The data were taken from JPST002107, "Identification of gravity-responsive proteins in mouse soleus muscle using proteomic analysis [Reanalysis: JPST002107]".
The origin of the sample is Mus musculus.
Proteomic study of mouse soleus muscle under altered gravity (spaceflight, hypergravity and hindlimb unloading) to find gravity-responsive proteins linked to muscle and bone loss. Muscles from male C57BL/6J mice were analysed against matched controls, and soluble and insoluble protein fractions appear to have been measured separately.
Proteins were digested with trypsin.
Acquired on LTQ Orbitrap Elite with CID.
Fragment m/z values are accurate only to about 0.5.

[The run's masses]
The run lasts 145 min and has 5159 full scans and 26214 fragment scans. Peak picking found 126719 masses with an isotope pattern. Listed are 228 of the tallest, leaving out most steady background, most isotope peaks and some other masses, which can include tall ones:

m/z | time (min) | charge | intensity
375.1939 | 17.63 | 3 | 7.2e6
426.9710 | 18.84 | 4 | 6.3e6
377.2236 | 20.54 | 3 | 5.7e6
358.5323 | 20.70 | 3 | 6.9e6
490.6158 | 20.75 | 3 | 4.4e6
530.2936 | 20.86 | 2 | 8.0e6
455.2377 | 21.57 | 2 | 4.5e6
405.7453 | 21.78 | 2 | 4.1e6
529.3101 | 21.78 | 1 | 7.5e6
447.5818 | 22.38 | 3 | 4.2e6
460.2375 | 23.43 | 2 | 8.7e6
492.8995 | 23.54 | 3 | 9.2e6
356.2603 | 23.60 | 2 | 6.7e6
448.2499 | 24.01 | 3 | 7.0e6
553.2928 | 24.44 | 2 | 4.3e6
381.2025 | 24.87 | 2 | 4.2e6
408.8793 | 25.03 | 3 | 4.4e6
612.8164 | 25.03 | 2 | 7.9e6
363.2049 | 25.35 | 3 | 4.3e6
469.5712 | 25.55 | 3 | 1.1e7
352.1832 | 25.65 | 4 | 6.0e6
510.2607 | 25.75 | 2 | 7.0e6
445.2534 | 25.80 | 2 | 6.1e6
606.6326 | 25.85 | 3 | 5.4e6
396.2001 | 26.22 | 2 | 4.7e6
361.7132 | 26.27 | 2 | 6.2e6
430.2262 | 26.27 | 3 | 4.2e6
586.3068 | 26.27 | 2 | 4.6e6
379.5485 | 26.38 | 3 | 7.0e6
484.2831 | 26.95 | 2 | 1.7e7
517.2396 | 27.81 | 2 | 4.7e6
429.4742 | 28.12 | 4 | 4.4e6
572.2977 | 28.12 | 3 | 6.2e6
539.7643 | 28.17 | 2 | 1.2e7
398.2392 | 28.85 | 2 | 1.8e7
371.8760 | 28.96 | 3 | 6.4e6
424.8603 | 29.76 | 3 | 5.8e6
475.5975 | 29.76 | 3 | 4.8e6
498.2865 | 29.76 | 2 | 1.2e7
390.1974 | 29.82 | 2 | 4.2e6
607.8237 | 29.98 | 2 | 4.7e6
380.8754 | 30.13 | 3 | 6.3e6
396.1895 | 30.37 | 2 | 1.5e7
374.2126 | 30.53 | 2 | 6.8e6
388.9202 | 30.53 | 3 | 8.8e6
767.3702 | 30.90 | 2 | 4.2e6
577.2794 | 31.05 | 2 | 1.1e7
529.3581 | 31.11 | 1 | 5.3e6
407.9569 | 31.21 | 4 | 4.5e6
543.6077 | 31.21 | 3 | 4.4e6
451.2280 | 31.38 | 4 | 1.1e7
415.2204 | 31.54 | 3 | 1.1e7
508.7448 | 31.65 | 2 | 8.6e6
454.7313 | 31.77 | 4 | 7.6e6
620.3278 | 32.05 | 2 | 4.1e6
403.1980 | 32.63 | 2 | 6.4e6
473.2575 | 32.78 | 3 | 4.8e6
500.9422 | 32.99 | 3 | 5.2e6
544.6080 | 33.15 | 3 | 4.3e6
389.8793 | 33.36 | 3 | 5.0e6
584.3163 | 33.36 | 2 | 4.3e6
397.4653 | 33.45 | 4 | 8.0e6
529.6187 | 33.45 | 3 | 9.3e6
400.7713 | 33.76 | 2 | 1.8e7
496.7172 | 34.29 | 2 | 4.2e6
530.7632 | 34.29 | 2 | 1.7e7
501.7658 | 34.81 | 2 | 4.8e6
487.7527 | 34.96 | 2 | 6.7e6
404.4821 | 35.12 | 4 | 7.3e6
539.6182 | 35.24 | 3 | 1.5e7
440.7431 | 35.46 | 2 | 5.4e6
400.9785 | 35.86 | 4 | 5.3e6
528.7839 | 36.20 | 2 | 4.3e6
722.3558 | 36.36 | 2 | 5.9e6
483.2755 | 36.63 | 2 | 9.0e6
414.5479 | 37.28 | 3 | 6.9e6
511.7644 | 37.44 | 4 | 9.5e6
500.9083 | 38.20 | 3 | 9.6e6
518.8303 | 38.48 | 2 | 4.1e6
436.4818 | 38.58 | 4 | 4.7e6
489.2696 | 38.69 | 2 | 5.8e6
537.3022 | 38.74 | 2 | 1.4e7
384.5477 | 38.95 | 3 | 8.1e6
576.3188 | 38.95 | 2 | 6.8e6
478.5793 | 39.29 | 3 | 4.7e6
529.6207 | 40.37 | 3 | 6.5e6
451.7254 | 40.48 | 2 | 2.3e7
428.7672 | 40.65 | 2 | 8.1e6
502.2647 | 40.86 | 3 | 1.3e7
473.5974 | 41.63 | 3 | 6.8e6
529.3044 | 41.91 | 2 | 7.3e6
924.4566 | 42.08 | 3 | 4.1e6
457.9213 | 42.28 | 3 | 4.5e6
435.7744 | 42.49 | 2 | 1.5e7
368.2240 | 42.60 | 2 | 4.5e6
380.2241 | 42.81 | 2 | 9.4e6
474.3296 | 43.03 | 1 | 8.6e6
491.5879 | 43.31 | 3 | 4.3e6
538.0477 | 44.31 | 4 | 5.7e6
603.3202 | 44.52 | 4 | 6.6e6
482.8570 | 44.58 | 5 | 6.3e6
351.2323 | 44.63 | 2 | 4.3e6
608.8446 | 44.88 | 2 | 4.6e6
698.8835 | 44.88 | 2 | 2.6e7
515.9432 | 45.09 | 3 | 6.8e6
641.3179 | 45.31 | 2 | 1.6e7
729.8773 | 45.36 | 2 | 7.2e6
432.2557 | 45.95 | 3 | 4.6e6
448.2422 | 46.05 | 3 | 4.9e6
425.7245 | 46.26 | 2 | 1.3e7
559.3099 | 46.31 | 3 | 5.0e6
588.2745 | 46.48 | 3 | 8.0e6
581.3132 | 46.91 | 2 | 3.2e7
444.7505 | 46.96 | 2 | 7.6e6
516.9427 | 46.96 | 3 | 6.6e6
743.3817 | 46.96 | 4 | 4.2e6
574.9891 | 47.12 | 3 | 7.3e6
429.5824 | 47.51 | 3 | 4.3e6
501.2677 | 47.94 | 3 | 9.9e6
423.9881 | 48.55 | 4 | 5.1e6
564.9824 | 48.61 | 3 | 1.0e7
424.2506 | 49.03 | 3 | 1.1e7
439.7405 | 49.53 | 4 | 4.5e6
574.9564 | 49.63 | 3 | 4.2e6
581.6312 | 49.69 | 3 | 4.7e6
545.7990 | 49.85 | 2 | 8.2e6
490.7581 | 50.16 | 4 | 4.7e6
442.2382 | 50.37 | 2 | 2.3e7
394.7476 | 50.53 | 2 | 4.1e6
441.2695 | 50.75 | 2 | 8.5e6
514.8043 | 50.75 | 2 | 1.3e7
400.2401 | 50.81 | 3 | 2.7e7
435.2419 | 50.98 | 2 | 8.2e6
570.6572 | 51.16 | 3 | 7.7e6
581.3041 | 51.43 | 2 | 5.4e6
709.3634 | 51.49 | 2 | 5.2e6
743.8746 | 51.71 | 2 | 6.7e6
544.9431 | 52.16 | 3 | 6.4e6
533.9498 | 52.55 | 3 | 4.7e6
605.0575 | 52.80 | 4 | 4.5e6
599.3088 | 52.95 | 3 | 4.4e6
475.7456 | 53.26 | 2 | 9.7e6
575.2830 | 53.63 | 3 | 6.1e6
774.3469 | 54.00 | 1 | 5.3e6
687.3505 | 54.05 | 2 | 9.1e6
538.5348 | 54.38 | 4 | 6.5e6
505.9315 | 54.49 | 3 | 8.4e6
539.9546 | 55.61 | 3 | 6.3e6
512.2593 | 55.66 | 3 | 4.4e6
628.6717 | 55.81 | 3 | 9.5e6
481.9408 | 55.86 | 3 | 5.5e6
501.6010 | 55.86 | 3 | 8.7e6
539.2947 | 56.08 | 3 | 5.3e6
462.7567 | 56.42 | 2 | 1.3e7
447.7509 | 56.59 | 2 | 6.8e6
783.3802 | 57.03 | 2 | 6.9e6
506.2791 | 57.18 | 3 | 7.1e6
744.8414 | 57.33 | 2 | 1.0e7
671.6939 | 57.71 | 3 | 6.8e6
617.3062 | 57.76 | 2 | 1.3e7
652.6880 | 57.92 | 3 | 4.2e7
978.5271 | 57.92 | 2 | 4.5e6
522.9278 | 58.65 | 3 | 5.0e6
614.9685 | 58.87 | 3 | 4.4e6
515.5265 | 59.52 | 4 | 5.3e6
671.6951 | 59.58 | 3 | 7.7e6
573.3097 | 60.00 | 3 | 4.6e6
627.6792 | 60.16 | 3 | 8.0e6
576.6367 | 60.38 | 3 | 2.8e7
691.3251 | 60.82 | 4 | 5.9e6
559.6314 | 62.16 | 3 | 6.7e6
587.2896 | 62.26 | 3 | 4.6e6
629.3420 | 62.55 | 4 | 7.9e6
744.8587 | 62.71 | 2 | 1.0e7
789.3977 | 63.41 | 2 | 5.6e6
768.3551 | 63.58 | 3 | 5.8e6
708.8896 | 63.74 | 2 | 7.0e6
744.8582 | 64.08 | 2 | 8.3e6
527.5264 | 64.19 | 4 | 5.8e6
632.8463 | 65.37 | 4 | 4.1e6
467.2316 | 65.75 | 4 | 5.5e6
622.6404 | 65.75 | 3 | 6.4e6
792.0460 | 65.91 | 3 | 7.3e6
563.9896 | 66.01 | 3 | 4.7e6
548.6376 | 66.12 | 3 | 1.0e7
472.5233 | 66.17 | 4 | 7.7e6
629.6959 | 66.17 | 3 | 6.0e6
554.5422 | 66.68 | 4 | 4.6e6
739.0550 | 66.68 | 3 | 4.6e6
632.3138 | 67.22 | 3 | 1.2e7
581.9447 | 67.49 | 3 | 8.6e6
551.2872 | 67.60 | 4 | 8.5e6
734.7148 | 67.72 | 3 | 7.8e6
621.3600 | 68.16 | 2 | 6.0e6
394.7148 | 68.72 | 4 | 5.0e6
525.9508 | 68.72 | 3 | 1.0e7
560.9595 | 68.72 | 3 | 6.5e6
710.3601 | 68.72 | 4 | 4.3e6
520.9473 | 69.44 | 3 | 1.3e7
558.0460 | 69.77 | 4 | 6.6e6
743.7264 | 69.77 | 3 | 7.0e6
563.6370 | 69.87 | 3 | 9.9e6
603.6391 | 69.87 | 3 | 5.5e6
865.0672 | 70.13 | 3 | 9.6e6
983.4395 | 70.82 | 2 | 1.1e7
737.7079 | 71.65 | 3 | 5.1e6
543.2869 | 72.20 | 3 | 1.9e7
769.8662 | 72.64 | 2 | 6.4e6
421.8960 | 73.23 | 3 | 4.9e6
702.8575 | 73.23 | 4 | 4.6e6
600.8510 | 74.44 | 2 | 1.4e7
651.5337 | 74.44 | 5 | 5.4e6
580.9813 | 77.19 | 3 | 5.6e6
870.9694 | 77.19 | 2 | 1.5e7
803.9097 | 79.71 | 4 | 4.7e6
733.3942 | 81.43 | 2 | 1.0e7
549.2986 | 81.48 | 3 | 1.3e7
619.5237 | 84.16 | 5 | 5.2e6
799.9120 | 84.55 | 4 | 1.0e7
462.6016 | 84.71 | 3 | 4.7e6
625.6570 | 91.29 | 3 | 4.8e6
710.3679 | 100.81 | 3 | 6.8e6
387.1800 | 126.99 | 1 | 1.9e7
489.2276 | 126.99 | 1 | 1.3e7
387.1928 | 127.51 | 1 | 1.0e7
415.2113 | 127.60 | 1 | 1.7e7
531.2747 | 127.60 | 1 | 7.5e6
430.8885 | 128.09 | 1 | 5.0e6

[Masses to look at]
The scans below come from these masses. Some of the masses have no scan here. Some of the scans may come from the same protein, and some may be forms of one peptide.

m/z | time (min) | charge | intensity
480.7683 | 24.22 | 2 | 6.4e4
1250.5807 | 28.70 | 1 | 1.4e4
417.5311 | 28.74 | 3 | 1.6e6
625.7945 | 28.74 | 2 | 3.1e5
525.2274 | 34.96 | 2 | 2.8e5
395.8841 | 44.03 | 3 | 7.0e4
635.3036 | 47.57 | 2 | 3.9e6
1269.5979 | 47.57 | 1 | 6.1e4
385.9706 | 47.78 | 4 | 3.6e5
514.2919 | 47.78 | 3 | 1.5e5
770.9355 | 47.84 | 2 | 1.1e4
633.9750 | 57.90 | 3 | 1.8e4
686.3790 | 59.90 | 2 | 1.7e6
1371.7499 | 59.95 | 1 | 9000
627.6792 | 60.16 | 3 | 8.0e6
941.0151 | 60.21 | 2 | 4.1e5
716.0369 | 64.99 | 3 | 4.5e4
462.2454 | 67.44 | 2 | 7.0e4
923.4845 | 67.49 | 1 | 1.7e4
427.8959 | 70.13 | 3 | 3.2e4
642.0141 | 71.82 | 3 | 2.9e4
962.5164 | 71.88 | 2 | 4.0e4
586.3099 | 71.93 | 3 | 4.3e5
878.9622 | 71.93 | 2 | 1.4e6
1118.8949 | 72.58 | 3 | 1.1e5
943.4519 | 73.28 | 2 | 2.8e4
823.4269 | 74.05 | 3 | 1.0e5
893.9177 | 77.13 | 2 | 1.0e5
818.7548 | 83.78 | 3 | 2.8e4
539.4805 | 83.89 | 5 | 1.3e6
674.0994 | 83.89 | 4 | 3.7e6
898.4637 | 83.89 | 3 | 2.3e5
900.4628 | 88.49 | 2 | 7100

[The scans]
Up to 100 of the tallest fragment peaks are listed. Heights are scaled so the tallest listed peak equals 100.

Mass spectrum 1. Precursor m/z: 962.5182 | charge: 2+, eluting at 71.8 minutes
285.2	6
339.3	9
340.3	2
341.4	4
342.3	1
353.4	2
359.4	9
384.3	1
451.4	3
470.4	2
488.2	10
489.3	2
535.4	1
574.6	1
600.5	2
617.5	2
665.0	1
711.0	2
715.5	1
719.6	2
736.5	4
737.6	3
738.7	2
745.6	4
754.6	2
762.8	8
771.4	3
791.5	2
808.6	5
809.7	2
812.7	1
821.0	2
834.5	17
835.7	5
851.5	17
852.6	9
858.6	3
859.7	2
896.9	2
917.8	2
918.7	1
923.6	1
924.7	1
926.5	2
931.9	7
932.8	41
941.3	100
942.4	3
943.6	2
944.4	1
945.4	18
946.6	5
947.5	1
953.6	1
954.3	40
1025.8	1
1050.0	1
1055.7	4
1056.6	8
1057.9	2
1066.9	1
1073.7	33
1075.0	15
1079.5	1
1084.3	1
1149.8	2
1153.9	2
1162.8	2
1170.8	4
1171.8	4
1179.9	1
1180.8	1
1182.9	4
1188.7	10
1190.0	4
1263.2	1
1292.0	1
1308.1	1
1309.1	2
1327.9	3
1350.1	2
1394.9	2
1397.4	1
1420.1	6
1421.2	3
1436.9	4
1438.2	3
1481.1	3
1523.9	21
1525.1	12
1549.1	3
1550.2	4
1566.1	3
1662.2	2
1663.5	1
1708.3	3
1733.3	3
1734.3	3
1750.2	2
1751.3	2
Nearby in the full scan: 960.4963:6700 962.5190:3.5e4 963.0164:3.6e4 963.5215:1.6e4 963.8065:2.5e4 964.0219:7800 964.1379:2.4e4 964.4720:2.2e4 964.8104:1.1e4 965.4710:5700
Peak assignments:
m/z 359.4: y_3+
m/z 488.2: y_4+
m/z 617.5: y_5+
m/z 745.6: y_6+
m/z 858.6: y_7+
m/z 945.4: y_8+
m/z 1073.7: y_9+
m/z 1188.7: y_10+
m/z 285.2: b_2+
m/z 736.5: b_6+
m/z 851.5: b_7+
m/z 1436.9: b_12+
m/z 341.4: y_3-H2O+
m/z 1055.7: y_9-H2O+
m/z 1056.6: y_9-NH3+
m/z 1523.9: y_13-NH3+
m/z 719.6: b_6-NH3+
m/z 834.5: b_7-NH3+
m/z 1162.8: b_10-NH3+
m/z 489.3: y_4+ M+1
m/z 737.6: b_6+ M+1
m/z 835.7: b_7-NH3+ M+1
m/z 852.6: b_7+ M+1
m/z 859.7: y_7+ M+1
Candidate: [Carbamyl]-QLVPVRDQSLQEELAR
Reliability: 85%
Lower-ranked matches: none of these - 15%

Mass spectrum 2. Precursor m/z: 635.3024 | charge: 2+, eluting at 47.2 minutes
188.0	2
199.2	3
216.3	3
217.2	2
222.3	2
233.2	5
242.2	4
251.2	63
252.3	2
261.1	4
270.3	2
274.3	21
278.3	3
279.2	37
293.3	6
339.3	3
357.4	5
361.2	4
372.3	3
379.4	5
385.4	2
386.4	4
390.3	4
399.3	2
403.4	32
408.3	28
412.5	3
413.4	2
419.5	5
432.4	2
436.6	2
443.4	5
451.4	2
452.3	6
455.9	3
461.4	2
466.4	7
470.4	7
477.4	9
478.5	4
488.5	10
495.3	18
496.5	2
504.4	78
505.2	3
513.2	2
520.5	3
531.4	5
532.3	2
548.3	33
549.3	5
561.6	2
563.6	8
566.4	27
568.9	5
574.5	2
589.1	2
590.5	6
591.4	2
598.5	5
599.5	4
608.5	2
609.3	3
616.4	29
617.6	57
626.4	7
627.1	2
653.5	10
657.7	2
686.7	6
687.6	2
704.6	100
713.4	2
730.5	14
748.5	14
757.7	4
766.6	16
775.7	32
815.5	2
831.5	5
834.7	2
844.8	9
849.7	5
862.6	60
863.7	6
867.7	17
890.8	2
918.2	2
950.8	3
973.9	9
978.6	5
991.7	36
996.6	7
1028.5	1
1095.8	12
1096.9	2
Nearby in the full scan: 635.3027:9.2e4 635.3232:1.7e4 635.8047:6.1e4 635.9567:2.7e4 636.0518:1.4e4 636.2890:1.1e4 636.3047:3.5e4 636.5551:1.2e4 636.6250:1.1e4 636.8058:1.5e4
Peak assignments:
m/z 274.3: y_2+
m/z 403.4: y_3+
m/z 504.4: y_4+
m/z 617.6: y_5+
m/z 704.6: y_6+
m/z 775.7: y_7+
m/z 862.6: y_8+
m/z 991.7: y_9+
m/z 279.2: b_2+
m/z 408.3: b_3+
m/z 495.3: b_4+
m/z 566.4: b_5+
m/z 653.5: b_6+
m/z 766.6: b_7+
m/z 867.7: b_8+
m/z 996.6: b_9+
m/z 1095.8: b_10+
m/z 385.4: y_3-H2O+
m/z 386.4: y_3-NH3+
m/z 390.3: b_3-H2O+
m/z 477.4: b_4-H2O+
m/z 748.5: b_7-H2O+
m/z 978.6: b_9-H2O+
m/z 251.2: a_2+
m/z 478.5: b_4-H2O+ M+1
m/z 496.5: b_4+ M+1
m/z 505.2: y_4+ M+1
m/z 863.7: y_8+ M+1
m/z 1096.9: b_10+ M+1
Candidate: DYESASLTEVR
Reliability: 99%

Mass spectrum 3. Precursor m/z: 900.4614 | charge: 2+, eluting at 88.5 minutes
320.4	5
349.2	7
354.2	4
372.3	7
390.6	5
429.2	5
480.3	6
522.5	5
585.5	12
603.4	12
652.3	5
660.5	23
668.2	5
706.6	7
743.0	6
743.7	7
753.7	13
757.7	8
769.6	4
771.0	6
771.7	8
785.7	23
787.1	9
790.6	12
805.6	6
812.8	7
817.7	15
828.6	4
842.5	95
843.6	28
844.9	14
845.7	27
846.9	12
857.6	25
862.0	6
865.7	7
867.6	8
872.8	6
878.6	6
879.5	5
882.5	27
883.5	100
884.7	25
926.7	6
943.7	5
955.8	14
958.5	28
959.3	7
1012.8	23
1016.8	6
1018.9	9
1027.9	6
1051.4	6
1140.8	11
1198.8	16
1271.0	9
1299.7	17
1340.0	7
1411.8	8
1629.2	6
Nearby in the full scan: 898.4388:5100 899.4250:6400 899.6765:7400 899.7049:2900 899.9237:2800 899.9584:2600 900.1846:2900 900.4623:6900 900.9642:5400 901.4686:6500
Peak assignments:
m/z 785.7: y_6+
m/z 842.5: y_7+
m/z 955.8: y_8+
m/z 1140.8: y_10+
m/z 1340.0: y_12+
m/z 1629.2: y_15+
m/z 390.6: b_3+
m/z 660.5: b_6+
m/z 845.7: b_8+
m/z 958.5: b_9+
m/z 1411.8: b_13+
m/z 757.7: b_7-NH3+
m/z 828.6: b_8-NH3+
m/z 843.6: y_7+ M+1
m/z 959.3: b_9+ M+1
Candidate: [Carbamyl]-QFAAQANAIGPWIQNK
Reliability: 90%

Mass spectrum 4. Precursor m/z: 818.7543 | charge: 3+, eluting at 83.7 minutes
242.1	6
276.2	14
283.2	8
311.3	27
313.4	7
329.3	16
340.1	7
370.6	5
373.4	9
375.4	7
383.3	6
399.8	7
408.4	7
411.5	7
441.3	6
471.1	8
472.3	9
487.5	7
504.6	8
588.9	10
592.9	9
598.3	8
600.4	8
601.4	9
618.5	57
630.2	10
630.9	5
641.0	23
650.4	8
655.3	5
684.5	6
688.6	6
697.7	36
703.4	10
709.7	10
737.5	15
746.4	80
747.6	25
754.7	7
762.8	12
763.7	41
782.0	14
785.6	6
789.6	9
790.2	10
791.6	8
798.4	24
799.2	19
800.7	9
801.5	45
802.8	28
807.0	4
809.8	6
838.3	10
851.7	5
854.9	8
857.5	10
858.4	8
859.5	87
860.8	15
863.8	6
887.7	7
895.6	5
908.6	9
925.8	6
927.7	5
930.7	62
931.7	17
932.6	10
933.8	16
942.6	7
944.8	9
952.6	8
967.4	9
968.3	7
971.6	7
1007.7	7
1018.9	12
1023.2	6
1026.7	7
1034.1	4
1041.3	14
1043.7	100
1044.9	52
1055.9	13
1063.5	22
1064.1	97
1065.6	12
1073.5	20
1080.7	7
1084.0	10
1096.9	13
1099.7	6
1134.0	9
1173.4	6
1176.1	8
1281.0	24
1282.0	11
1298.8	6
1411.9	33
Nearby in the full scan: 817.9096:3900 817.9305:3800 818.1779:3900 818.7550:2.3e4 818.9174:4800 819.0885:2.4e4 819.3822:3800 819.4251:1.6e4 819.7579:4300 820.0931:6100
Peak assignments:
m/z 276.2: y_2+
m/z 375.4: y_3+
m/z 618.5: y_5+
m/z 746.4: y_6+
m/z 859.5: y_7+
m/z 930.7: y_8+
m/z 1043.7: y_9+
m/z 857.5: y_15++
m/z 709.7: y_19+++
m/z 329.3: b_3+
m/z 798.4: b_8+
m/z 927.7: b_9+
m/z 1298.8: b_12+
m/z 1411.9: b_13+
m/z 600.4: y_5-H2O+
m/z 601.4: y_5-NH3+
m/z 1026.7: y_9-NH3+
m/z 311.3: b_3-H2O+
m/z 408.4: b_4-H2O+
m/z 1065.6: b_10-H2O+
m/z 641.0: b_12-H2O++
m/z 697.7: b_13-H2O++
m/z 789.6: b_15-H2O++
m/z 931.7: y_8+ M+1
m/z 1044.9: y_9+ M+1
Candidate: [Carbamyl]-ATLPEADGERQSILAIQNEVEK
Reliability: 75%
Lower-ranked matches: none of these - 25%

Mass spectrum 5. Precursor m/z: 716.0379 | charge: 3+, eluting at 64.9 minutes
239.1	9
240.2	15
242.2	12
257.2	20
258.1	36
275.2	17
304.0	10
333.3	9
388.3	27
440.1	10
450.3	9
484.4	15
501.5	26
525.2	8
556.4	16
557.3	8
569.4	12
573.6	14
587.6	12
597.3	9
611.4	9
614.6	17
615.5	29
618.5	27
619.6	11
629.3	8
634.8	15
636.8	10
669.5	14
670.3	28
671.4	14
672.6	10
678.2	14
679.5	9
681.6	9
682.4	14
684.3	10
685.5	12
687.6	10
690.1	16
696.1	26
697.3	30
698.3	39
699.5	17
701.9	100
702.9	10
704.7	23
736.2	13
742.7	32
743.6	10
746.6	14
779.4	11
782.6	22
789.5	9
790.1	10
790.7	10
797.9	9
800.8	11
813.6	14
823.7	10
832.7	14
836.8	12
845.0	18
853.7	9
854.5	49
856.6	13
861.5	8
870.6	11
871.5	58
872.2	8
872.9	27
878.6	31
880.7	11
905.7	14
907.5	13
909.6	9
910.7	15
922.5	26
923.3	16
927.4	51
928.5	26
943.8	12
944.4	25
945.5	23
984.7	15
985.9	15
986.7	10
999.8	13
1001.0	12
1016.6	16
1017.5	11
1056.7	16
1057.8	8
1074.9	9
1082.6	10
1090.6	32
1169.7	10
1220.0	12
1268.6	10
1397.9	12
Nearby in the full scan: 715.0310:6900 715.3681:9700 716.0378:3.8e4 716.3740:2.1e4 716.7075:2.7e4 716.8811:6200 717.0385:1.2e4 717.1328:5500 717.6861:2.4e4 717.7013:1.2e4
Peak assignments:
m/z 275.2: y_2+
m/z 388.3: y_3+
m/z 501.5: y_4+
m/z 614.6: y_5+
m/z 742.7: y_6+
m/z 871.5: y_7+
m/z 999.8: y_8+
m/z 1056.7: y_9+
m/z 789.5: y_13++
m/z 854.5: y_14++
m/z 922.5: y_15++
m/z 1016.6: y_17++
m/z 670.3: b_6+
m/z 927.4: b_8+
m/z 1090.6: b_9+
m/z 257.2: y_2-H2O+
m/z 484.4: y_4-NH3+
m/z 671.4: b_6+ M+1
m/z 743.6: y_6+ M+1
m/z 928.5: b_8+ M+1
m/z 1057.8: y_9+ M+1
Candidate: [Carbamyl]-ASTHETWAYGKEQILLQK
Reliability: 85%
Lower-ranked matches: none of these - 15%

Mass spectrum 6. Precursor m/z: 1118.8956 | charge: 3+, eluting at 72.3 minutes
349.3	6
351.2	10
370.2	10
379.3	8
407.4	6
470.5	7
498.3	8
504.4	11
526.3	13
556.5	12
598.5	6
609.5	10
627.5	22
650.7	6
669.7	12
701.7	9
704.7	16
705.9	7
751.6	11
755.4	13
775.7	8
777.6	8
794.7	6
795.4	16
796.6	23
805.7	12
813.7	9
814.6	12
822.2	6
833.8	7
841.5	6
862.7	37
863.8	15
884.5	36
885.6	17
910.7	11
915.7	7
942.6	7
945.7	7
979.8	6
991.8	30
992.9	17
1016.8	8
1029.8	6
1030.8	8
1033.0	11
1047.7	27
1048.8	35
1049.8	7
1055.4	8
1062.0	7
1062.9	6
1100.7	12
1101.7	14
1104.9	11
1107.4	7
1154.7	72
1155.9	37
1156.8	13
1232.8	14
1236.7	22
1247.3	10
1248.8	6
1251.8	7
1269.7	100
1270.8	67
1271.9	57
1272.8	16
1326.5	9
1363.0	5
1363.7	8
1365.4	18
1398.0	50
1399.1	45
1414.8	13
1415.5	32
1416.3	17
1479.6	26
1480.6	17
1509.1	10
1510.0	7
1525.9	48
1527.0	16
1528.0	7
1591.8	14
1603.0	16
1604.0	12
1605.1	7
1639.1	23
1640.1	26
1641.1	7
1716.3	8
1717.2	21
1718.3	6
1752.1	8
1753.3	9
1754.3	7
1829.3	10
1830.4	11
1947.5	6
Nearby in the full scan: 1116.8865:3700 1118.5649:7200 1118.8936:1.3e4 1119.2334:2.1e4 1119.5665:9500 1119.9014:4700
Peak assignments:
m/z 504.4: y_4+
m/z 704.7: y_6+
m/z 775.7: y_7+
m/z 862.7: y_8+
m/z 991.8: y_9+
m/z 1154.7: y_10+
m/z 1269.7: y_11+
m/z 1398.0: y_12+
m/z 1525.9: y_13+
m/z 1639.1: y_14+
m/z 1752.1: y_15+
m/z 1062.0: y_18++
m/z 1414.8: y_24++
m/z 1479.6: y_25++
m/z 526.3: b_5+
m/z 627.5: b_6+
m/z 813.7: b_7+
m/z 407.4: b_7++
m/z 884.5: b_8+
m/z 1047.7: b_9+
m/z 1104.9: b_10+
m/z 1232.8: b_11+
m/z 1603.0: b_14+
m/z 1829.3: b_16+
m/z 1100.7: b_19++
m/z 1251.8: y_11-H2O+
m/z 609.5: b_6-H2O+
m/z 795.4: b_7-H2O+
m/z 498.3: a_5+
m/z 705.9: y_6+ M+1
m/z 863.8: y_8+ M+1
m/z 885.6: b_8+ M+1
m/z 992.9: y_9+ M+1
m/z 1155.9: y_10+ M+1
m/z 1270.8: y_11+ M+1
m/z 1399.1: y_12+ M+1
m/z 1527.0: y_13+ M+1
m/z 1604.0: b_14+ M+1
m/z 1640.1: y_14+ M+1
m/z 1830.4: b_16+ M+1
Candidate: ASTHETWAYGKEQILLQKDYESASLTEVR with an M+1 precursor
Reliability: 60%
Lower-ranked matches: ASTHETWAYGKEQ[Deamidated]ILLQKDYESASLTEVR - 20%; ASTHETWAYGKEQILLQ[Deamidated]KDYESASLTEVR - 5%; none of these - 15%

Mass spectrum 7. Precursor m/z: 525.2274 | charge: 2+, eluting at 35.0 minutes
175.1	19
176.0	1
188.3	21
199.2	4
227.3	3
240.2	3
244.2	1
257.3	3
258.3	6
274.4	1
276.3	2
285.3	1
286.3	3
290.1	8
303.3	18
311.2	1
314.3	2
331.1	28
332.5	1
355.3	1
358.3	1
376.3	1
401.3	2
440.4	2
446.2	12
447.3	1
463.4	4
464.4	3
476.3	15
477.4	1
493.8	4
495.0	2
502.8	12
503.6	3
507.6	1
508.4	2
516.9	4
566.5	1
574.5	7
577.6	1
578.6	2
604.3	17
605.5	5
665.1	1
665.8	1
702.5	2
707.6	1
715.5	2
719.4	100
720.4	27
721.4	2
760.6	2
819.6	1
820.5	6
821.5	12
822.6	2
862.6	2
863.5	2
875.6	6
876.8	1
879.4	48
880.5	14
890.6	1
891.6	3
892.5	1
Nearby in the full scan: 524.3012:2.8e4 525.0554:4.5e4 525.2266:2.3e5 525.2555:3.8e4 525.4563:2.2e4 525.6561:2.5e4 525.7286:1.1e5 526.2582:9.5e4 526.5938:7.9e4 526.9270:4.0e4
Peak assignments:
m/z 175.1: y_1+
m/z 290.1: y_2+
m/z 476.3: y_3+
m/z 604.3: y_4+
m/z 719.4: y_5+
m/z 879.4: y_6+
m/z 331.1: b_2+
m/z 446.2: b_3+
m/z 303.3: a_2+
m/z 447.3: b_3+ M+1
m/z 477.4: y_3+ M+1
m/z 605.5: y_4+ M+1
m/z 720.4: y_5+ M+1
m/z 880.5: y_6+ M+1
Candidate: [Carbamidomethyl]-IC[Carbamidomethyl]DQWDR
Reliability: 80%
Lower-ranked matches: none of these - 20%

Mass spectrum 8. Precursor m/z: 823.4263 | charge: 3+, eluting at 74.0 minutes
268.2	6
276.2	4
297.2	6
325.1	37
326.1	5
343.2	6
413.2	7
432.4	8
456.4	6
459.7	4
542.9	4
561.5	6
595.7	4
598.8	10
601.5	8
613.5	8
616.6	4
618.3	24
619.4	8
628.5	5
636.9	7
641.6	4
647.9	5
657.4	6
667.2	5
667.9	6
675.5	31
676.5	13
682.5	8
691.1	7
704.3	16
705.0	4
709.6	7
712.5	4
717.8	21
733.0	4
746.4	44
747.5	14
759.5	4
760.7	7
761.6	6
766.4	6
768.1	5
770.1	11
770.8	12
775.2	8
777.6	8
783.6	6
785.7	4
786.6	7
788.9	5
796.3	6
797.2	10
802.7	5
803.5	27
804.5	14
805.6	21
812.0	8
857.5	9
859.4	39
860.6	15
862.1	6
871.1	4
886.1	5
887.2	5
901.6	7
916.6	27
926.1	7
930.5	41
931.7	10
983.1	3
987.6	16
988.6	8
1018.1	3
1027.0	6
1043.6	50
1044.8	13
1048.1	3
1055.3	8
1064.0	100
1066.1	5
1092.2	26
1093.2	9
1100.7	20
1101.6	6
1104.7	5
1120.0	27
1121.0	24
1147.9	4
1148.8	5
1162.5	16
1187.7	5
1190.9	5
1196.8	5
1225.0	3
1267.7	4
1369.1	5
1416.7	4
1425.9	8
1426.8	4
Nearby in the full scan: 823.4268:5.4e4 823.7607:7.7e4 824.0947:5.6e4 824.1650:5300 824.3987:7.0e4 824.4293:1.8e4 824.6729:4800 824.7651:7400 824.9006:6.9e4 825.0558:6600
Peak assignments:
m/z 276.2: y_2+
m/z 618.3: y_5+
m/z 746.4: y_6+
m/z 859.4: y_7+
m/z 930.5: y_8+
m/z 1043.6: y_9+
m/z 857.5: y_15++
m/z 1064.0: y_19++
m/z 1120.0: y_20++
m/z 343.2: b_3+
m/z 770.1: b_14++
m/z 805.6: b_15++
m/z 862.1: b_16++
m/z 926.1: b_17++
m/z 983.1: b_18++
m/z 325.1: b_3-H2O+
m/z 704.3: b_13-H2O++
m/z 613.5: b_11++ or y_11-H2O++
m/z 619.4: y_5+ M+1
m/z 747.5: y_6+ M+1
m/z 860.6: y_7+ M+1
m/z 1044.8: y_9+ M+1
Candidate: [Carbamidomethyl]-ATLPEADGERQSILAIQNEVEK
Reliability: 35%
Lower-ranked matches: none of these - 65%

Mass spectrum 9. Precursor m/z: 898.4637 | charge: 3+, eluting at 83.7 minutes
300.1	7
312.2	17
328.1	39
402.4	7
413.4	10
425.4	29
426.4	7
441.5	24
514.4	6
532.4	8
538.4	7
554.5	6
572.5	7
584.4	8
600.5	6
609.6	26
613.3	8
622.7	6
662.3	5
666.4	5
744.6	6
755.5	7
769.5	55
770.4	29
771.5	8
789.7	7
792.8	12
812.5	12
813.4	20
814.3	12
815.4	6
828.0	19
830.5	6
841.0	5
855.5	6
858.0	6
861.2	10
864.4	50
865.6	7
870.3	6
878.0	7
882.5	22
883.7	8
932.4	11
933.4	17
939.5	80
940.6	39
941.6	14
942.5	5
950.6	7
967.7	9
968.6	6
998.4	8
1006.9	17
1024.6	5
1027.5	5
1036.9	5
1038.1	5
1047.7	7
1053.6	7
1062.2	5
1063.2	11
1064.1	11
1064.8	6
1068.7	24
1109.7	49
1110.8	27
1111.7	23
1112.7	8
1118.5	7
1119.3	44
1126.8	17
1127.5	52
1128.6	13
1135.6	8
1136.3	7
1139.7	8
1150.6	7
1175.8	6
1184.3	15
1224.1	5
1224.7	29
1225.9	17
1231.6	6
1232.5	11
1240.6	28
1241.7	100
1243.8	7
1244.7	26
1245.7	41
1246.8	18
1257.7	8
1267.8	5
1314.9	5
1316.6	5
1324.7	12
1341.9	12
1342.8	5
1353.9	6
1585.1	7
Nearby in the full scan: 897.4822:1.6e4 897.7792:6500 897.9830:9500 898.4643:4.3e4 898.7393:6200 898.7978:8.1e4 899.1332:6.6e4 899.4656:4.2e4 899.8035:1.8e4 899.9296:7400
Peak assignments:
m/z 312.2: y_2+
m/z 425.4: y_3+
m/z 538.4: y_4+
m/z 609.6: y_5+
m/z 769.5: y_6+
m/z 882.5: y_7+
m/z 939.5: y_8+
m/z 1109.7: y_10+
m/z 1224.7: y_11+
m/z 613.3: y_11++
m/z 864.4: y_15++
m/z 932.4: y_16++
m/z 1063.2: y_18++
m/z 1127.5: y_19++
m/z 1240.6: y_21++
m/z 328.1: b_3+
m/z 441.5: b_4+
m/z 830.5: b_7+
m/z 967.7: b_8+
m/z 1068.7: b_9+
m/z 792.8: b_13++
m/z 878.0: b_15++
m/z 1135.6: b_20++
m/z 666.4: b_6-NH3+
m/z 1324.7: b_11-NH3+
m/z 812.5: b_7-H2O+ or b_14-H2O++
m/z 813.4: b_7-NH3+ or y_14++
m/z 426.4: y_3+ M+1
m/z 770.4: y_6+ M+1
m/z 883.7: y_7+ M+1
m/z 940.6: y_8+ M+1
m/z 968.6: b_8+ M+1
m/z 1110.8: y_10+ M+1
Candidate: NVNIQNFHTSWKDGLGLC[Carbamidomethyl]ALIHR
Reliability: 99%

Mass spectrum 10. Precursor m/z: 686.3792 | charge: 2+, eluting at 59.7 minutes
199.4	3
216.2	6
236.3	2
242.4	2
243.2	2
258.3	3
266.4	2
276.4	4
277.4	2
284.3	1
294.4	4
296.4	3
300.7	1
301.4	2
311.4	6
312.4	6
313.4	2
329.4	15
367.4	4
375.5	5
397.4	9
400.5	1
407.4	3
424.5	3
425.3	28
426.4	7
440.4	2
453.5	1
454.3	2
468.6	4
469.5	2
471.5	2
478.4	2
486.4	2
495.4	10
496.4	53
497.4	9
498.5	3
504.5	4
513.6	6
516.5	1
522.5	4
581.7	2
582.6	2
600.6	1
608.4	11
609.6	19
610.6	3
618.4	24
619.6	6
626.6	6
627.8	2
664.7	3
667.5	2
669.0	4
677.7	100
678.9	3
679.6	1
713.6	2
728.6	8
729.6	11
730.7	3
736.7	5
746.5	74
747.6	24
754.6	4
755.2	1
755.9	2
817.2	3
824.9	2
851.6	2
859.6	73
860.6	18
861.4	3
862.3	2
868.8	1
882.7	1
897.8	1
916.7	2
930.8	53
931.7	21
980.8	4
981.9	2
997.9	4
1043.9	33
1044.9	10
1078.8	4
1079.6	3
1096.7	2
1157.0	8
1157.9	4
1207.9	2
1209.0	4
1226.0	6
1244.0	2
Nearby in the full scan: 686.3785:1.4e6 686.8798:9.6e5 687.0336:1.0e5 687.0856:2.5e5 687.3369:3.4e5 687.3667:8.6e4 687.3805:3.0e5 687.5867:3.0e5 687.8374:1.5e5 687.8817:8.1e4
Peak assignments:
m/z 276.4: y_2+
m/z 375.5: y_3+
m/z 504.5: y_4+
m/z 618.4: y_5+
m/z 746.5: y_6+
m/z 859.6: y_7+
m/z 930.8: y_8+
m/z 1043.9: y_9+
m/z 522.5: y_9++
m/z 1157.0: y_10+
m/z 1244.0: y_11+
m/z 329.4: b_3+
m/z 513.6: b_5+
m/z 626.6: b_6+
m/z 754.6: b_7+
m/z 997.9: b_9+
m/z 258.3: y_2-H2O+
m/z 728.6: y_6-H2O+
m/z 729.6: y_6-NH3+
m/z 199.4: b_2-NH3+
m/z 311.4: b_3-H2O+
m/z 312.4: b_3-NH3+
m/z 424.5: b_4-H2O+
m/z 425.3: b_4-NH3+
m/z 495.4: b_5-H2O+
m/z 496.4: b_5-NH3+
m/z 608.4: b_6-H2O+
m/z 609.6: b_6-NH3+
m/z 736.7: b_7-H2O+
m/z 851.6: b_8-NH3+
m/z 980.8: b_9-NH3+
m/z 1078.8: b_10-H2O+
m/z 301.4: a_3+
m/z 677.7: prec-H2O++
m/z 426.4: b_4-NH3+ M+1
m/z 497.4: b_5-NH3+ M+1
m/z 610.6: b_6-NH3+ M+1
m/z 619.6: y_5+ M+1
m/z 627.8: b_6+ M+1
m/z 730.7: y_6-NH3+ M+1
m/z 747.6: y_6+ M+1
m/z 860.6: y_7+ M+1
m/z 931.7: y_8+ M+1
m/z 981.9: b_9-NH3+ M+1
m/z 1044.9: y_9+ M+1
m/z 1157.9: y_10+ M+1
Candidate: QSILAIQNEVEK
Reliability: 99%

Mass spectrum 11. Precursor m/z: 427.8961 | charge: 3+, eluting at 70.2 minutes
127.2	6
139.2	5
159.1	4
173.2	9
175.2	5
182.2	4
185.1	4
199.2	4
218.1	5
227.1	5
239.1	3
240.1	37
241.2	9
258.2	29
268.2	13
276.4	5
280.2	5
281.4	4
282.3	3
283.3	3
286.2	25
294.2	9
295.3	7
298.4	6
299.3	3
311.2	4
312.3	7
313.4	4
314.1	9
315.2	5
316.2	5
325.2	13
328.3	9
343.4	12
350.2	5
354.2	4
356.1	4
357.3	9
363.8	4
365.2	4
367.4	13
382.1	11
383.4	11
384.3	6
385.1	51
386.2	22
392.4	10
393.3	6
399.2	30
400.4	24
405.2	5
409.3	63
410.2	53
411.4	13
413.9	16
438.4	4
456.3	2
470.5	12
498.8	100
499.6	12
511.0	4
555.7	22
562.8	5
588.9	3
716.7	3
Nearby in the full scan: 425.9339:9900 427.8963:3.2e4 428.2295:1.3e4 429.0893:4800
Peak assignments:
m/z 175.2: y_1+
m/z 413.9: y_6++
m/z 470.5: y_7++
m/z 314.1: y_7+++
m/z 498.8: y_8++
m/z 555.7: y_9++
m/z 173.2: b_2+
m/z 286.2: b_3+
m/z 456.3: b_5+
m/z 268.2: b_3-H2O+
m/z 258.2: a_3+
m/z 325.2: b_4-H2O+ or y_5-NH3++
Candidate: DGLGLC[Carbamidomethyl]ALIH[Carbamidomethyl]R
Reliability: 55%
Lower-ranked matches: none of these - 45%

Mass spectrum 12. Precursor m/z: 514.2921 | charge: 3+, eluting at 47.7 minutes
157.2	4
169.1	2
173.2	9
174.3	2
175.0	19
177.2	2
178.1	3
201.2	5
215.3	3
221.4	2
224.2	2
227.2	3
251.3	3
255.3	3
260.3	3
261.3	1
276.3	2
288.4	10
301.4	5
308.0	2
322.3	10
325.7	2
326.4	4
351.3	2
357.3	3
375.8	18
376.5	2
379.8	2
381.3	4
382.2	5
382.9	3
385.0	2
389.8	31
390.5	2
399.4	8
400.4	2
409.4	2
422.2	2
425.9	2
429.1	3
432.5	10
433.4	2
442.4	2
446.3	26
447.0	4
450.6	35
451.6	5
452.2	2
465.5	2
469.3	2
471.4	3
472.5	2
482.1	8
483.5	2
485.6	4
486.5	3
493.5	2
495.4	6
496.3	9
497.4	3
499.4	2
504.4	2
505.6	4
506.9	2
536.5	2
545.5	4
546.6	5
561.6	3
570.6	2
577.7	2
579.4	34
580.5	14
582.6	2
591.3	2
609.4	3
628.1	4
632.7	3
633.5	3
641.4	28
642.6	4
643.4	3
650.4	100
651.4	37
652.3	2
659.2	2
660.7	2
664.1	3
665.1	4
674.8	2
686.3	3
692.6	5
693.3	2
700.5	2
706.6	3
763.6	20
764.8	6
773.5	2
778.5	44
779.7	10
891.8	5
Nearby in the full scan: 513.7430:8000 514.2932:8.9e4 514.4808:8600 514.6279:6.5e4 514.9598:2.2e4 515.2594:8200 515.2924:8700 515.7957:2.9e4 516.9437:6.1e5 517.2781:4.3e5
Peak assignments:
m/z 175.0: y_1+
m/z 322.3: y_2+
m/z 579.4: y_4+
m/z 650.4: y_5+
m/z 763.6: y_6+
m/z 399.4: b_3+
m/z 641.4: b_5+
m/z 778.5: b_6+
m/z 389.8: b_6++
m/z 446.3: b_7++
m/z 157.2: y_1-H2O+
m/z 215.3: a_2+
m/z 400.4: b_3+ M+1
m/z 580.5: y_4+ M+1
m/z 642.6: b_5+ M+1
m/z 651.4: y_5+ M+1
m/z 764.8: y_6+ M+1
m/z 779.7: b_6+ M+1
Candidate: LERLEHLAEKFR
Reliability: 99%

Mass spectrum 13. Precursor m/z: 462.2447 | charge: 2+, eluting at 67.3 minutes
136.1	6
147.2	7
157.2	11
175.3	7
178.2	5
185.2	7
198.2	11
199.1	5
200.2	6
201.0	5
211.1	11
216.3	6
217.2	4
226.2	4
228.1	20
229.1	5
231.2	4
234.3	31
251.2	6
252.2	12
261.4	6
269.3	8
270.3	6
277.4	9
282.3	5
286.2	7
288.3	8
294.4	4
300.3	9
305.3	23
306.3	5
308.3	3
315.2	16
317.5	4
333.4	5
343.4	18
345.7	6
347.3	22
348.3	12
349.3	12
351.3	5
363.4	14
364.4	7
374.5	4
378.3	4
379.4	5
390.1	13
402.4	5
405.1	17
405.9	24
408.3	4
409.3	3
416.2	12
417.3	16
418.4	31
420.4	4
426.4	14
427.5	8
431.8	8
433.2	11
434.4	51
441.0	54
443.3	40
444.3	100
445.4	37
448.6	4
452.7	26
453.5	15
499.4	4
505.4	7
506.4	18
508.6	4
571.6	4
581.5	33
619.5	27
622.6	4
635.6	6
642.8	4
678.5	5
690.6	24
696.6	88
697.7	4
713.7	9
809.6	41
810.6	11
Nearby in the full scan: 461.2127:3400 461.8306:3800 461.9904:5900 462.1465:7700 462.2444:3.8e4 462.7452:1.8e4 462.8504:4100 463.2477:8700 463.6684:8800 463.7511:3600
Peak assignments:
m/z 147.2: y_1+
m/z 234.3: y_2+
m/z 305.3: y_3+
m/z 418.4: y_4+
m/z 581.5: y_5+
m/z 696.6: y_6+
m/z 809.6: y_7+
m/z 228.1: b_2+
m/z 343.4: b_3+
m/z 506.4: b_4+
m/z 619.5: b_5+
m/z 690.6: b_6+
m/z 216.3: y_2-H2O+
m/z 288.3: y_3-NH3+
m/z 678.5: y_6-H2O+
m/z 200.2: a_2+
m/z 315.2: a_3+
m/z 136.1: immonium Y
m/z 697.7: y_6+ M+1
m/z 810.6: y_7+ M+1
Candidate: [Carbamyl]-ALDYIASK
Reliability: 85%
Lower-ranked matches: none of these - 15%

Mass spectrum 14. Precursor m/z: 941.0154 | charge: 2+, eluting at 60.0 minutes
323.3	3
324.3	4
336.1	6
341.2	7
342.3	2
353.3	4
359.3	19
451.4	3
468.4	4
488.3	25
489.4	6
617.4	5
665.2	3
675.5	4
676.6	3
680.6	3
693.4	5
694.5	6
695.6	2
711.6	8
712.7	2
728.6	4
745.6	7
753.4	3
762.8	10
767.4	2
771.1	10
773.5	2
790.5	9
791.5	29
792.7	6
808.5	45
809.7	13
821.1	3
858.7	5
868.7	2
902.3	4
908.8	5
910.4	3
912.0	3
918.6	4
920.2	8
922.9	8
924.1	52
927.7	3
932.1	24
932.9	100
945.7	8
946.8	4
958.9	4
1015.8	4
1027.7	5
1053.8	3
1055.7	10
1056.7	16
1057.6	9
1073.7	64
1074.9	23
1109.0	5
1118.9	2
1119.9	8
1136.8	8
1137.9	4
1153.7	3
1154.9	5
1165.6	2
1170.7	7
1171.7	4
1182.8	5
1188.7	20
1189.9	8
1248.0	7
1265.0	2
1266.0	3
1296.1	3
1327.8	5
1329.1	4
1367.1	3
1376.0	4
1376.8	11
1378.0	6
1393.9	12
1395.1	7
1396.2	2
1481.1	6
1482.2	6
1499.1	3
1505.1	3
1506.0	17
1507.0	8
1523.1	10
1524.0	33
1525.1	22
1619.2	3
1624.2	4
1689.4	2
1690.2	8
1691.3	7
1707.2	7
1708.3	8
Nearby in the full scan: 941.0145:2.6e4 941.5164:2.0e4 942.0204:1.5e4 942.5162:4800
Compared with scan 1, this peptide measures about 43.01 Da lighter. The peaks in common include scan 1's y_3+, y_4+, y_5+, y_6+, y_7+, y_8+, y_9+ and y_10+. Shifted by that mass: scan 1's b_6+ to 693.4, b_7+ to 808.5, b_12+ to 1393.9.
Peak assignments:
m/z 359.3: y_3+
m/z 488.3: y_4+
m/z 617.4: y_5+
m/z 745.6: y_6+
m/z 858.7: y_7+
m/z 945.7: y_8+
m/z 1073.7: y_9+
m/z 1188.7: y_10+
m/z 771.1: y_13++
m/z 693.4: b_6+
m/z 808.5: b_7+
m/z 1136.8: b_10+
m/z 1393.9: b_12+
m/z 1055.7: y_9-H2O+
m/z 1056.7: y_9-NH3+
m/z 1170.7: y_10-H2O+
m/z 1327.8: y_11-NH3+
m/z 323.3: b_3-H2O+
m/z 324.3: b_3-NH3+
m/z 675.5: b_6-H2O+
m/z 790.5: b_7-H2O+
m/z 791.5: b_7-NH3+
m/z 918.6: b_8-H2O+
m/z 1376.8: b_12-NH3+
m/z 1506.0: b_13-NH3+
m/z 932.1: prec-H2O++
m/z 932.9: prec-NH3++
m/z 489.4: y_4+ M+1
m/z 792.7: b_7-NH3+ M+1
m/z 809.7: b_7+ M+1
m/z 946.8: y_8+ M+1
m/z 1057.6: y_9-NH3+ M+1
m/z 1074.9: y_9+ M+1
m/z 1137.9: b_10+ M+1
m/z 1189.9: y_10+ M+1
m/z 1507.0: b_13-NH3+ M+1
Candidate: QLVPVRDQSLQEELAR
Reliability: 99%

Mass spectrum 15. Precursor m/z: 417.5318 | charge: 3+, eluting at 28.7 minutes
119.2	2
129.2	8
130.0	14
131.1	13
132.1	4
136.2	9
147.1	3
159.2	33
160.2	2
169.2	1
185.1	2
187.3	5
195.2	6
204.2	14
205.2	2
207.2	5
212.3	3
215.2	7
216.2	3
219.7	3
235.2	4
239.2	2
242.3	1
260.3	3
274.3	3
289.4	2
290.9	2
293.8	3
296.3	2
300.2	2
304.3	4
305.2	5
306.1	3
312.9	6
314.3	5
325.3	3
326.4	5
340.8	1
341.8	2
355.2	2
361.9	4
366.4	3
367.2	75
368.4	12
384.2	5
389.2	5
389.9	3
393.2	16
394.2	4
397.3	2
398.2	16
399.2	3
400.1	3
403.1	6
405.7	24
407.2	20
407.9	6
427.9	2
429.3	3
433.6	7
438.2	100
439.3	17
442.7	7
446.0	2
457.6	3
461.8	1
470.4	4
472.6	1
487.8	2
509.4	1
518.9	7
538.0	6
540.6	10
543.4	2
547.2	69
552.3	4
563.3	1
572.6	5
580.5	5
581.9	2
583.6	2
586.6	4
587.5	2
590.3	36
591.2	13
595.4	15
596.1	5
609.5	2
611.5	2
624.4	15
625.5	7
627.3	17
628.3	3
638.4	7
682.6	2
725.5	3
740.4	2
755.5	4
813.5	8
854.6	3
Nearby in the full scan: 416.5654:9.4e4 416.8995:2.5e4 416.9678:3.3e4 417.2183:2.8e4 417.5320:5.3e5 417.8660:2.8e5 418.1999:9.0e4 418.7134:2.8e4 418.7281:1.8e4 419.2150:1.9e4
Peak assignments:
m/z 147.1: y_1+
m/z 204.2: y_2+
m/z 367.2: y_3+
m/z 438.2: y_4+
m/z 624.4: y_5+
m/z 725.5: y_6+
m/z 547.2: y_9++
m/z 590.3: y_10++
m/z 627.3: b_6+
m/z 407.2: b_7++
m/z 129.2: y_1-H2O+
m/z 398.2: b_7-H2O++
m/z 136.2: immonium Y
m/z 368.4: y_3+ M+1
m/z 439.3: y_4+ M+1
m/z 625.5: y_5+ M+1
m/z 628.3: b_6+ M+1
Candidate: ASTHETWAYGK
Reliability: 99%

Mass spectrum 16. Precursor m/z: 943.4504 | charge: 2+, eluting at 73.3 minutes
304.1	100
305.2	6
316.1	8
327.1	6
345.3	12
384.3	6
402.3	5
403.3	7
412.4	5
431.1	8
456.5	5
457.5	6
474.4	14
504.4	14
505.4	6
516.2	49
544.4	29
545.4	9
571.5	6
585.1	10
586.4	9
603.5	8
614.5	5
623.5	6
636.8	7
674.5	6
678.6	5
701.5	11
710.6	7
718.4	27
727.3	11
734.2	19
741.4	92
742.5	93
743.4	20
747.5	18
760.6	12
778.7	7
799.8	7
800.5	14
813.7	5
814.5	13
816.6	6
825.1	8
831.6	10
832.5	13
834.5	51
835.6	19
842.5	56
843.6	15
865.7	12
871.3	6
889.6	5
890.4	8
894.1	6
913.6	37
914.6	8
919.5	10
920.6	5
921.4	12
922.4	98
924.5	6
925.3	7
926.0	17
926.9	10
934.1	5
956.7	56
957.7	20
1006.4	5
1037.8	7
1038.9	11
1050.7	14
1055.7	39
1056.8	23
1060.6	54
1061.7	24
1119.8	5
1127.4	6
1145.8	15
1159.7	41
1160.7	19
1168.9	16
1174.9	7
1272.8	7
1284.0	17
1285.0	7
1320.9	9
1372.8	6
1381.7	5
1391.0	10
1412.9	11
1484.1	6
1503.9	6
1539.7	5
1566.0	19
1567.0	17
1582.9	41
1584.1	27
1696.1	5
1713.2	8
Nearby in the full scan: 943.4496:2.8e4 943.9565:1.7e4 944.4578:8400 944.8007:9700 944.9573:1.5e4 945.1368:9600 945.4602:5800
Peak assignments:
m/z 304.1: y_2+
m/z 516.2: y_4+
m/z 741.4: y_6+
m/z 842.5: y_7+
m/z 956.7: y_8+
m/z 1055.7: y_9+
m/z 1168.9: y_10+
m/z 585.1: y_10++
m/z 1412.9: y_12+
m/z 742.5: y_13++
m/z 403.3: b_3+
m/z 474.4: b_4+
m/z 603.5: b_5+
m/z 718.4: b_6+
m/z 831.6: b_7+
m/z 1145.8: b_10+
m/z 1582.9: b_14+
m/z 402.3: y_3-NH3+
m/z 456.5: b_4-H2O+
m/z 1127.4: b_10-H2O+
m/z 843.6: y_7+ M+1
m/z 957.7: y_8+ M+1
m/z 1056.8: y_9+ M+1
m/z 1584.1: b_14+ M+1
Candidate: [Carbamyl]-MLDAEDIVNTPKPDER
Reliability: 75%
Lower-ranked matches: none of these - 25%

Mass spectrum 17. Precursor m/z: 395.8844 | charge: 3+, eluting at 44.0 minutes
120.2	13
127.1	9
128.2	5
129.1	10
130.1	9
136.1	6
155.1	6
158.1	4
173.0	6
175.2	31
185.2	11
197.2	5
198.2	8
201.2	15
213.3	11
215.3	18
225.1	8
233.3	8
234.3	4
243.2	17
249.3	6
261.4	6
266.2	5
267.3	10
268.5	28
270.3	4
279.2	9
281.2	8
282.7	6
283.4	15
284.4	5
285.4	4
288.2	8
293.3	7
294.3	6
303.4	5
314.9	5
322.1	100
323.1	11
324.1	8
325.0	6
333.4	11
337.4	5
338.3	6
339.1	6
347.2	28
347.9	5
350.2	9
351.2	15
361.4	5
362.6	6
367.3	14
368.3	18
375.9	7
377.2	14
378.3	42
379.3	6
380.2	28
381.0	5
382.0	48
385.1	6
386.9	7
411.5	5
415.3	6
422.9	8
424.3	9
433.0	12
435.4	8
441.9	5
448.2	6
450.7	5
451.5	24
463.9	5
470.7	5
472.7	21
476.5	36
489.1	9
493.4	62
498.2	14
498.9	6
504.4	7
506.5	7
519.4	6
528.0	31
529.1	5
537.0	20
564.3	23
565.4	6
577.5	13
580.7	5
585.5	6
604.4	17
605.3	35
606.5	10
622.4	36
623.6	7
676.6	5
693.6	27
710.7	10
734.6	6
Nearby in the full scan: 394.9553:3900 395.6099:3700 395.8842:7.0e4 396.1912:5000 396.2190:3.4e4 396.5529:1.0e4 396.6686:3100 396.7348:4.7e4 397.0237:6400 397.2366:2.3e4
Peak assignments: none made
Candidate: unassigned

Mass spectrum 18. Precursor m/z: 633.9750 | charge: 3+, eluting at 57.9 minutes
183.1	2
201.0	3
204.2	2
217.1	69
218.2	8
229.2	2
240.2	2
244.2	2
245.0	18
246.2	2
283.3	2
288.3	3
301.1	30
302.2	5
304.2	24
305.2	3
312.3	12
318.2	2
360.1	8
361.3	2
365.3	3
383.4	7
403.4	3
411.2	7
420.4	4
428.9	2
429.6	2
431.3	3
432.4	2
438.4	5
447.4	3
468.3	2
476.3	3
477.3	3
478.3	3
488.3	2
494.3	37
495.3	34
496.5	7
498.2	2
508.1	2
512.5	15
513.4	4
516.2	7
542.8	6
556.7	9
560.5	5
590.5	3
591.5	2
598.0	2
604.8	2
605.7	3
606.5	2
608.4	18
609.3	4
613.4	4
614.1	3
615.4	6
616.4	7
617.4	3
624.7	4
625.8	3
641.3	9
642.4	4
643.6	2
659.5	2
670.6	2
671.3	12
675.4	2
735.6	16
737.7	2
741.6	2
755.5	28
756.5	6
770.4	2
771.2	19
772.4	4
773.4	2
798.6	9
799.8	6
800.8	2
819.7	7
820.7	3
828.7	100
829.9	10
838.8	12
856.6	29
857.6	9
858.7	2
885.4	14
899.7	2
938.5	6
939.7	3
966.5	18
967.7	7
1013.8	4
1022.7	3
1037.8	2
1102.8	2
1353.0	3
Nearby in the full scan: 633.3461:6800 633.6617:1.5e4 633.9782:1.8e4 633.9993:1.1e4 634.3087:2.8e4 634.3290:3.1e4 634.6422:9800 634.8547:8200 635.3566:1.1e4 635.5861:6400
Peak assignments: none made
Candidate: unidentified

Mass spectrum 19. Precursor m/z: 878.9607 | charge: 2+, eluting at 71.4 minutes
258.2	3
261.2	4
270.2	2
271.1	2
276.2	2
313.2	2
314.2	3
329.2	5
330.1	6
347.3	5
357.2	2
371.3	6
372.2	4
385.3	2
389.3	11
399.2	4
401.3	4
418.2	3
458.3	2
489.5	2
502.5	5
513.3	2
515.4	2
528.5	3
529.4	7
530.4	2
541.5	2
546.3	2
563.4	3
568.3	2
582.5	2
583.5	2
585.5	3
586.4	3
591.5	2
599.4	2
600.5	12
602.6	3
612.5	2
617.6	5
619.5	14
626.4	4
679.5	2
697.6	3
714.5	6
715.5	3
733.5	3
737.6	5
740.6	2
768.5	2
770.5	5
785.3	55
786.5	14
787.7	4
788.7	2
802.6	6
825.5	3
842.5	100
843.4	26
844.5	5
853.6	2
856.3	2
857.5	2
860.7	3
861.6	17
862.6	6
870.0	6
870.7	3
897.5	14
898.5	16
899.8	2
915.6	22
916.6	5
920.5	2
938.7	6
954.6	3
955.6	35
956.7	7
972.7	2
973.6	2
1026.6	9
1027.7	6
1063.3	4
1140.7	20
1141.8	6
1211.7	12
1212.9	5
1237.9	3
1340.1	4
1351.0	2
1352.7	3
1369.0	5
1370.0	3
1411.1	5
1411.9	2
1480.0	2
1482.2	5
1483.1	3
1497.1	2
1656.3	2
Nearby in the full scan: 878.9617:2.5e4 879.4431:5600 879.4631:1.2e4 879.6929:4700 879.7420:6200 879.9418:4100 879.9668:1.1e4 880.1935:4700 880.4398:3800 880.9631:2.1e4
Against scan 3, this peptide measures about 43.00 Da lighter. Shared peaks include scan 3's y_6+, y_7+, y_8+ and y_10+. Shifted by that mass: that scan's b_3+ to 347.3, b_8+ to 802.6, b_9+ to 915.6.
Peak assignments:
m/z 261.2: y_2+
m/z 389.3: y_3+
m/z 785.3: y_6+
m/z 842.5: y_7+
m/z 955.6: y_8+
m/z 1026.6: y_9+
m/z 1140.7: y_10+
m/z 1211.7: y_11+
m/z 276.2: b_2+
m/z 347.3: b_3+
m/z 418.2: b_4+
m/z 546.3: b_5+
m/z 802.6: b_8+
m/z 915.6: b_9+
m/z 972.7: b_10+
m/z 371.3: y_3-H2O+
m/z 768.5: y_6-NH3+
m/z 825.5: y_7-NH3+
m/z 258.2: b_2-H2O+
m/z 329.2: b_3-H2O+
m/z 330.1: b_3-NH3+
m/z 401.3: b_4-NH3+
m/z 529.4: b_5-NH3+
m/z 599.4: b_6-H2O+
m/z 600.5: b_6-NH3+
m/z 714.5: b_7-NH3+
m/z 897.5: b_9-H2O+
m/z 898.5: b_9-NH3+
m/z 954.6: b_10-H2O+
m/z 870.0: prec-H2O++
m/z 530.4: b_5-NH3+ M+1
m/z 715.5: b_7-NH3+ M+1
m/z 786.5: y_6+ M+1
m/z 843.4: y_7+ M+1
m/z 916.6: b_9+ M+1
m/z 956.7: y_8+ M+1
m/z 1027.7: y_9+ M+1
m/z 1141.8: y_10+ M+1
m/z 1212.9: y_11+ M+1
Candidate: QFAAQANAIGPWIQNK
Reliability: 99%

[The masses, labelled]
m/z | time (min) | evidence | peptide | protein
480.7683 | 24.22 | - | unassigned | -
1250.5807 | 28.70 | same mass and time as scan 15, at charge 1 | ASTHETWAYGK | Actn2
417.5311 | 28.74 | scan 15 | ASTHETWAYGK | Actn2
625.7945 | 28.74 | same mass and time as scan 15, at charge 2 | ASTHETWAYGK | Actn2
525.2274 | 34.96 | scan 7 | [Carbamidomethyl]-IC[Carbamidomethyl]DQWDR (uncertain) | Actn2, if the peptide is right
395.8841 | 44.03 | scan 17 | unassigned | -
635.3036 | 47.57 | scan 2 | DYESASLTEVR | Actn2
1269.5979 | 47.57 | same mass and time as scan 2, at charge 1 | DYESASLTEVR | Actn2
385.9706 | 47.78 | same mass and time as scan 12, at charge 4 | LERLEHLAEKFR | Actn2
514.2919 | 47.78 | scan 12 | LERLEHLAEKFR | Actn2
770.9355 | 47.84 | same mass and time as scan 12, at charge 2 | LERLEHLAEKFR | Actn2
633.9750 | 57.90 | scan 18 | unassigned | -
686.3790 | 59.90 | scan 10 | QSILAIQNEVEK | Actn2
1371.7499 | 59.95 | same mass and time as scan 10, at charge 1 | QSILAIQNEVEK | Actn2
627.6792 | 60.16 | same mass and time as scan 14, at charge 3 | QLVPVRDQSLQEELAR | Actn2
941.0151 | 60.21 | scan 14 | QLVPVRDQSLQEELAR | Actn2
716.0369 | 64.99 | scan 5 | [Carbamyl]-ASTHETWAYGKEQILLQK | Actn2
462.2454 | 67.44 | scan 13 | [Carbamyl]-ALDYIASK | Actn2
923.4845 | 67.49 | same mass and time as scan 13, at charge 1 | [Carbamyl]-ALDYIASK | Actn2
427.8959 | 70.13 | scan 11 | DGLGLC[Carbamidomethyl]ALIH[Carbamidomethyl]R (uncertain) | Actn2, if the peptide is right
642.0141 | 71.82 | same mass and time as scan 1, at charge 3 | [Carbamyl]-QLVPVRDQSLQEELAR | Actn2
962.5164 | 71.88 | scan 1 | [Carbamyl]-QLVPVRDQSLQEELAR | Actn2
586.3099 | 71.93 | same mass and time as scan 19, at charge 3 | QFAAQANAIGPWIQNK | Actn2
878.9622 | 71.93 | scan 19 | QFAAQANAIGPWIQNK | Actn2
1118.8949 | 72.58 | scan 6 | ASTHETWAYGKEQILLQKDYESASLTEVR with an M+1 precursor (modification uncertain) | Actn2
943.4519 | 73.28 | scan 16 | [Carbamyl]-MLDAEDIVNTPKPDER (uncertain) | Actn2, if the peptide is right
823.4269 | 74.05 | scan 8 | [Carbamidomethyl]-ATLPEADGERQSILAIQNEVEK (only a guess) | Actn2, if the peptide is right
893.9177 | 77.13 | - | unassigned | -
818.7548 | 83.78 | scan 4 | [Carbamyl]-ATLPEADGERQSILAIQNEVEK (uncertain) | Actn2, if the peptide is right
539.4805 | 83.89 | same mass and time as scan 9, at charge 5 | NVNIQNFHTSWKDGLGLC[Carbamidomethyl]ALIHR | Actn2
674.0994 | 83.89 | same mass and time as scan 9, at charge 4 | NVNIQNFHTSWKDGLGLC[Carbamidomethyl]ALIHR | Actn2
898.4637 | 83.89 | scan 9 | NVNIQNFHTSWKDGLGLC[Carbamidomethyl]ALIHR | Actn2
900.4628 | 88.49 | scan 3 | [Carbamyl]-QFAAQANAIGPWIQNK | Actn2

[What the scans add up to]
- Scans 1, 2, 3, 5, 6, 9, 10, 12, 13, 14, 15 and 19: 10 peptides of Alpha-actinin-2 (Actn2, Q9JI91). These scans cover residues 103-110, 170-192, 396-407, 410-438, 573-584, 616-631 and 641-656 of its 894 residues. Scans 4, 7, 8, 11 and 16 may belong here too.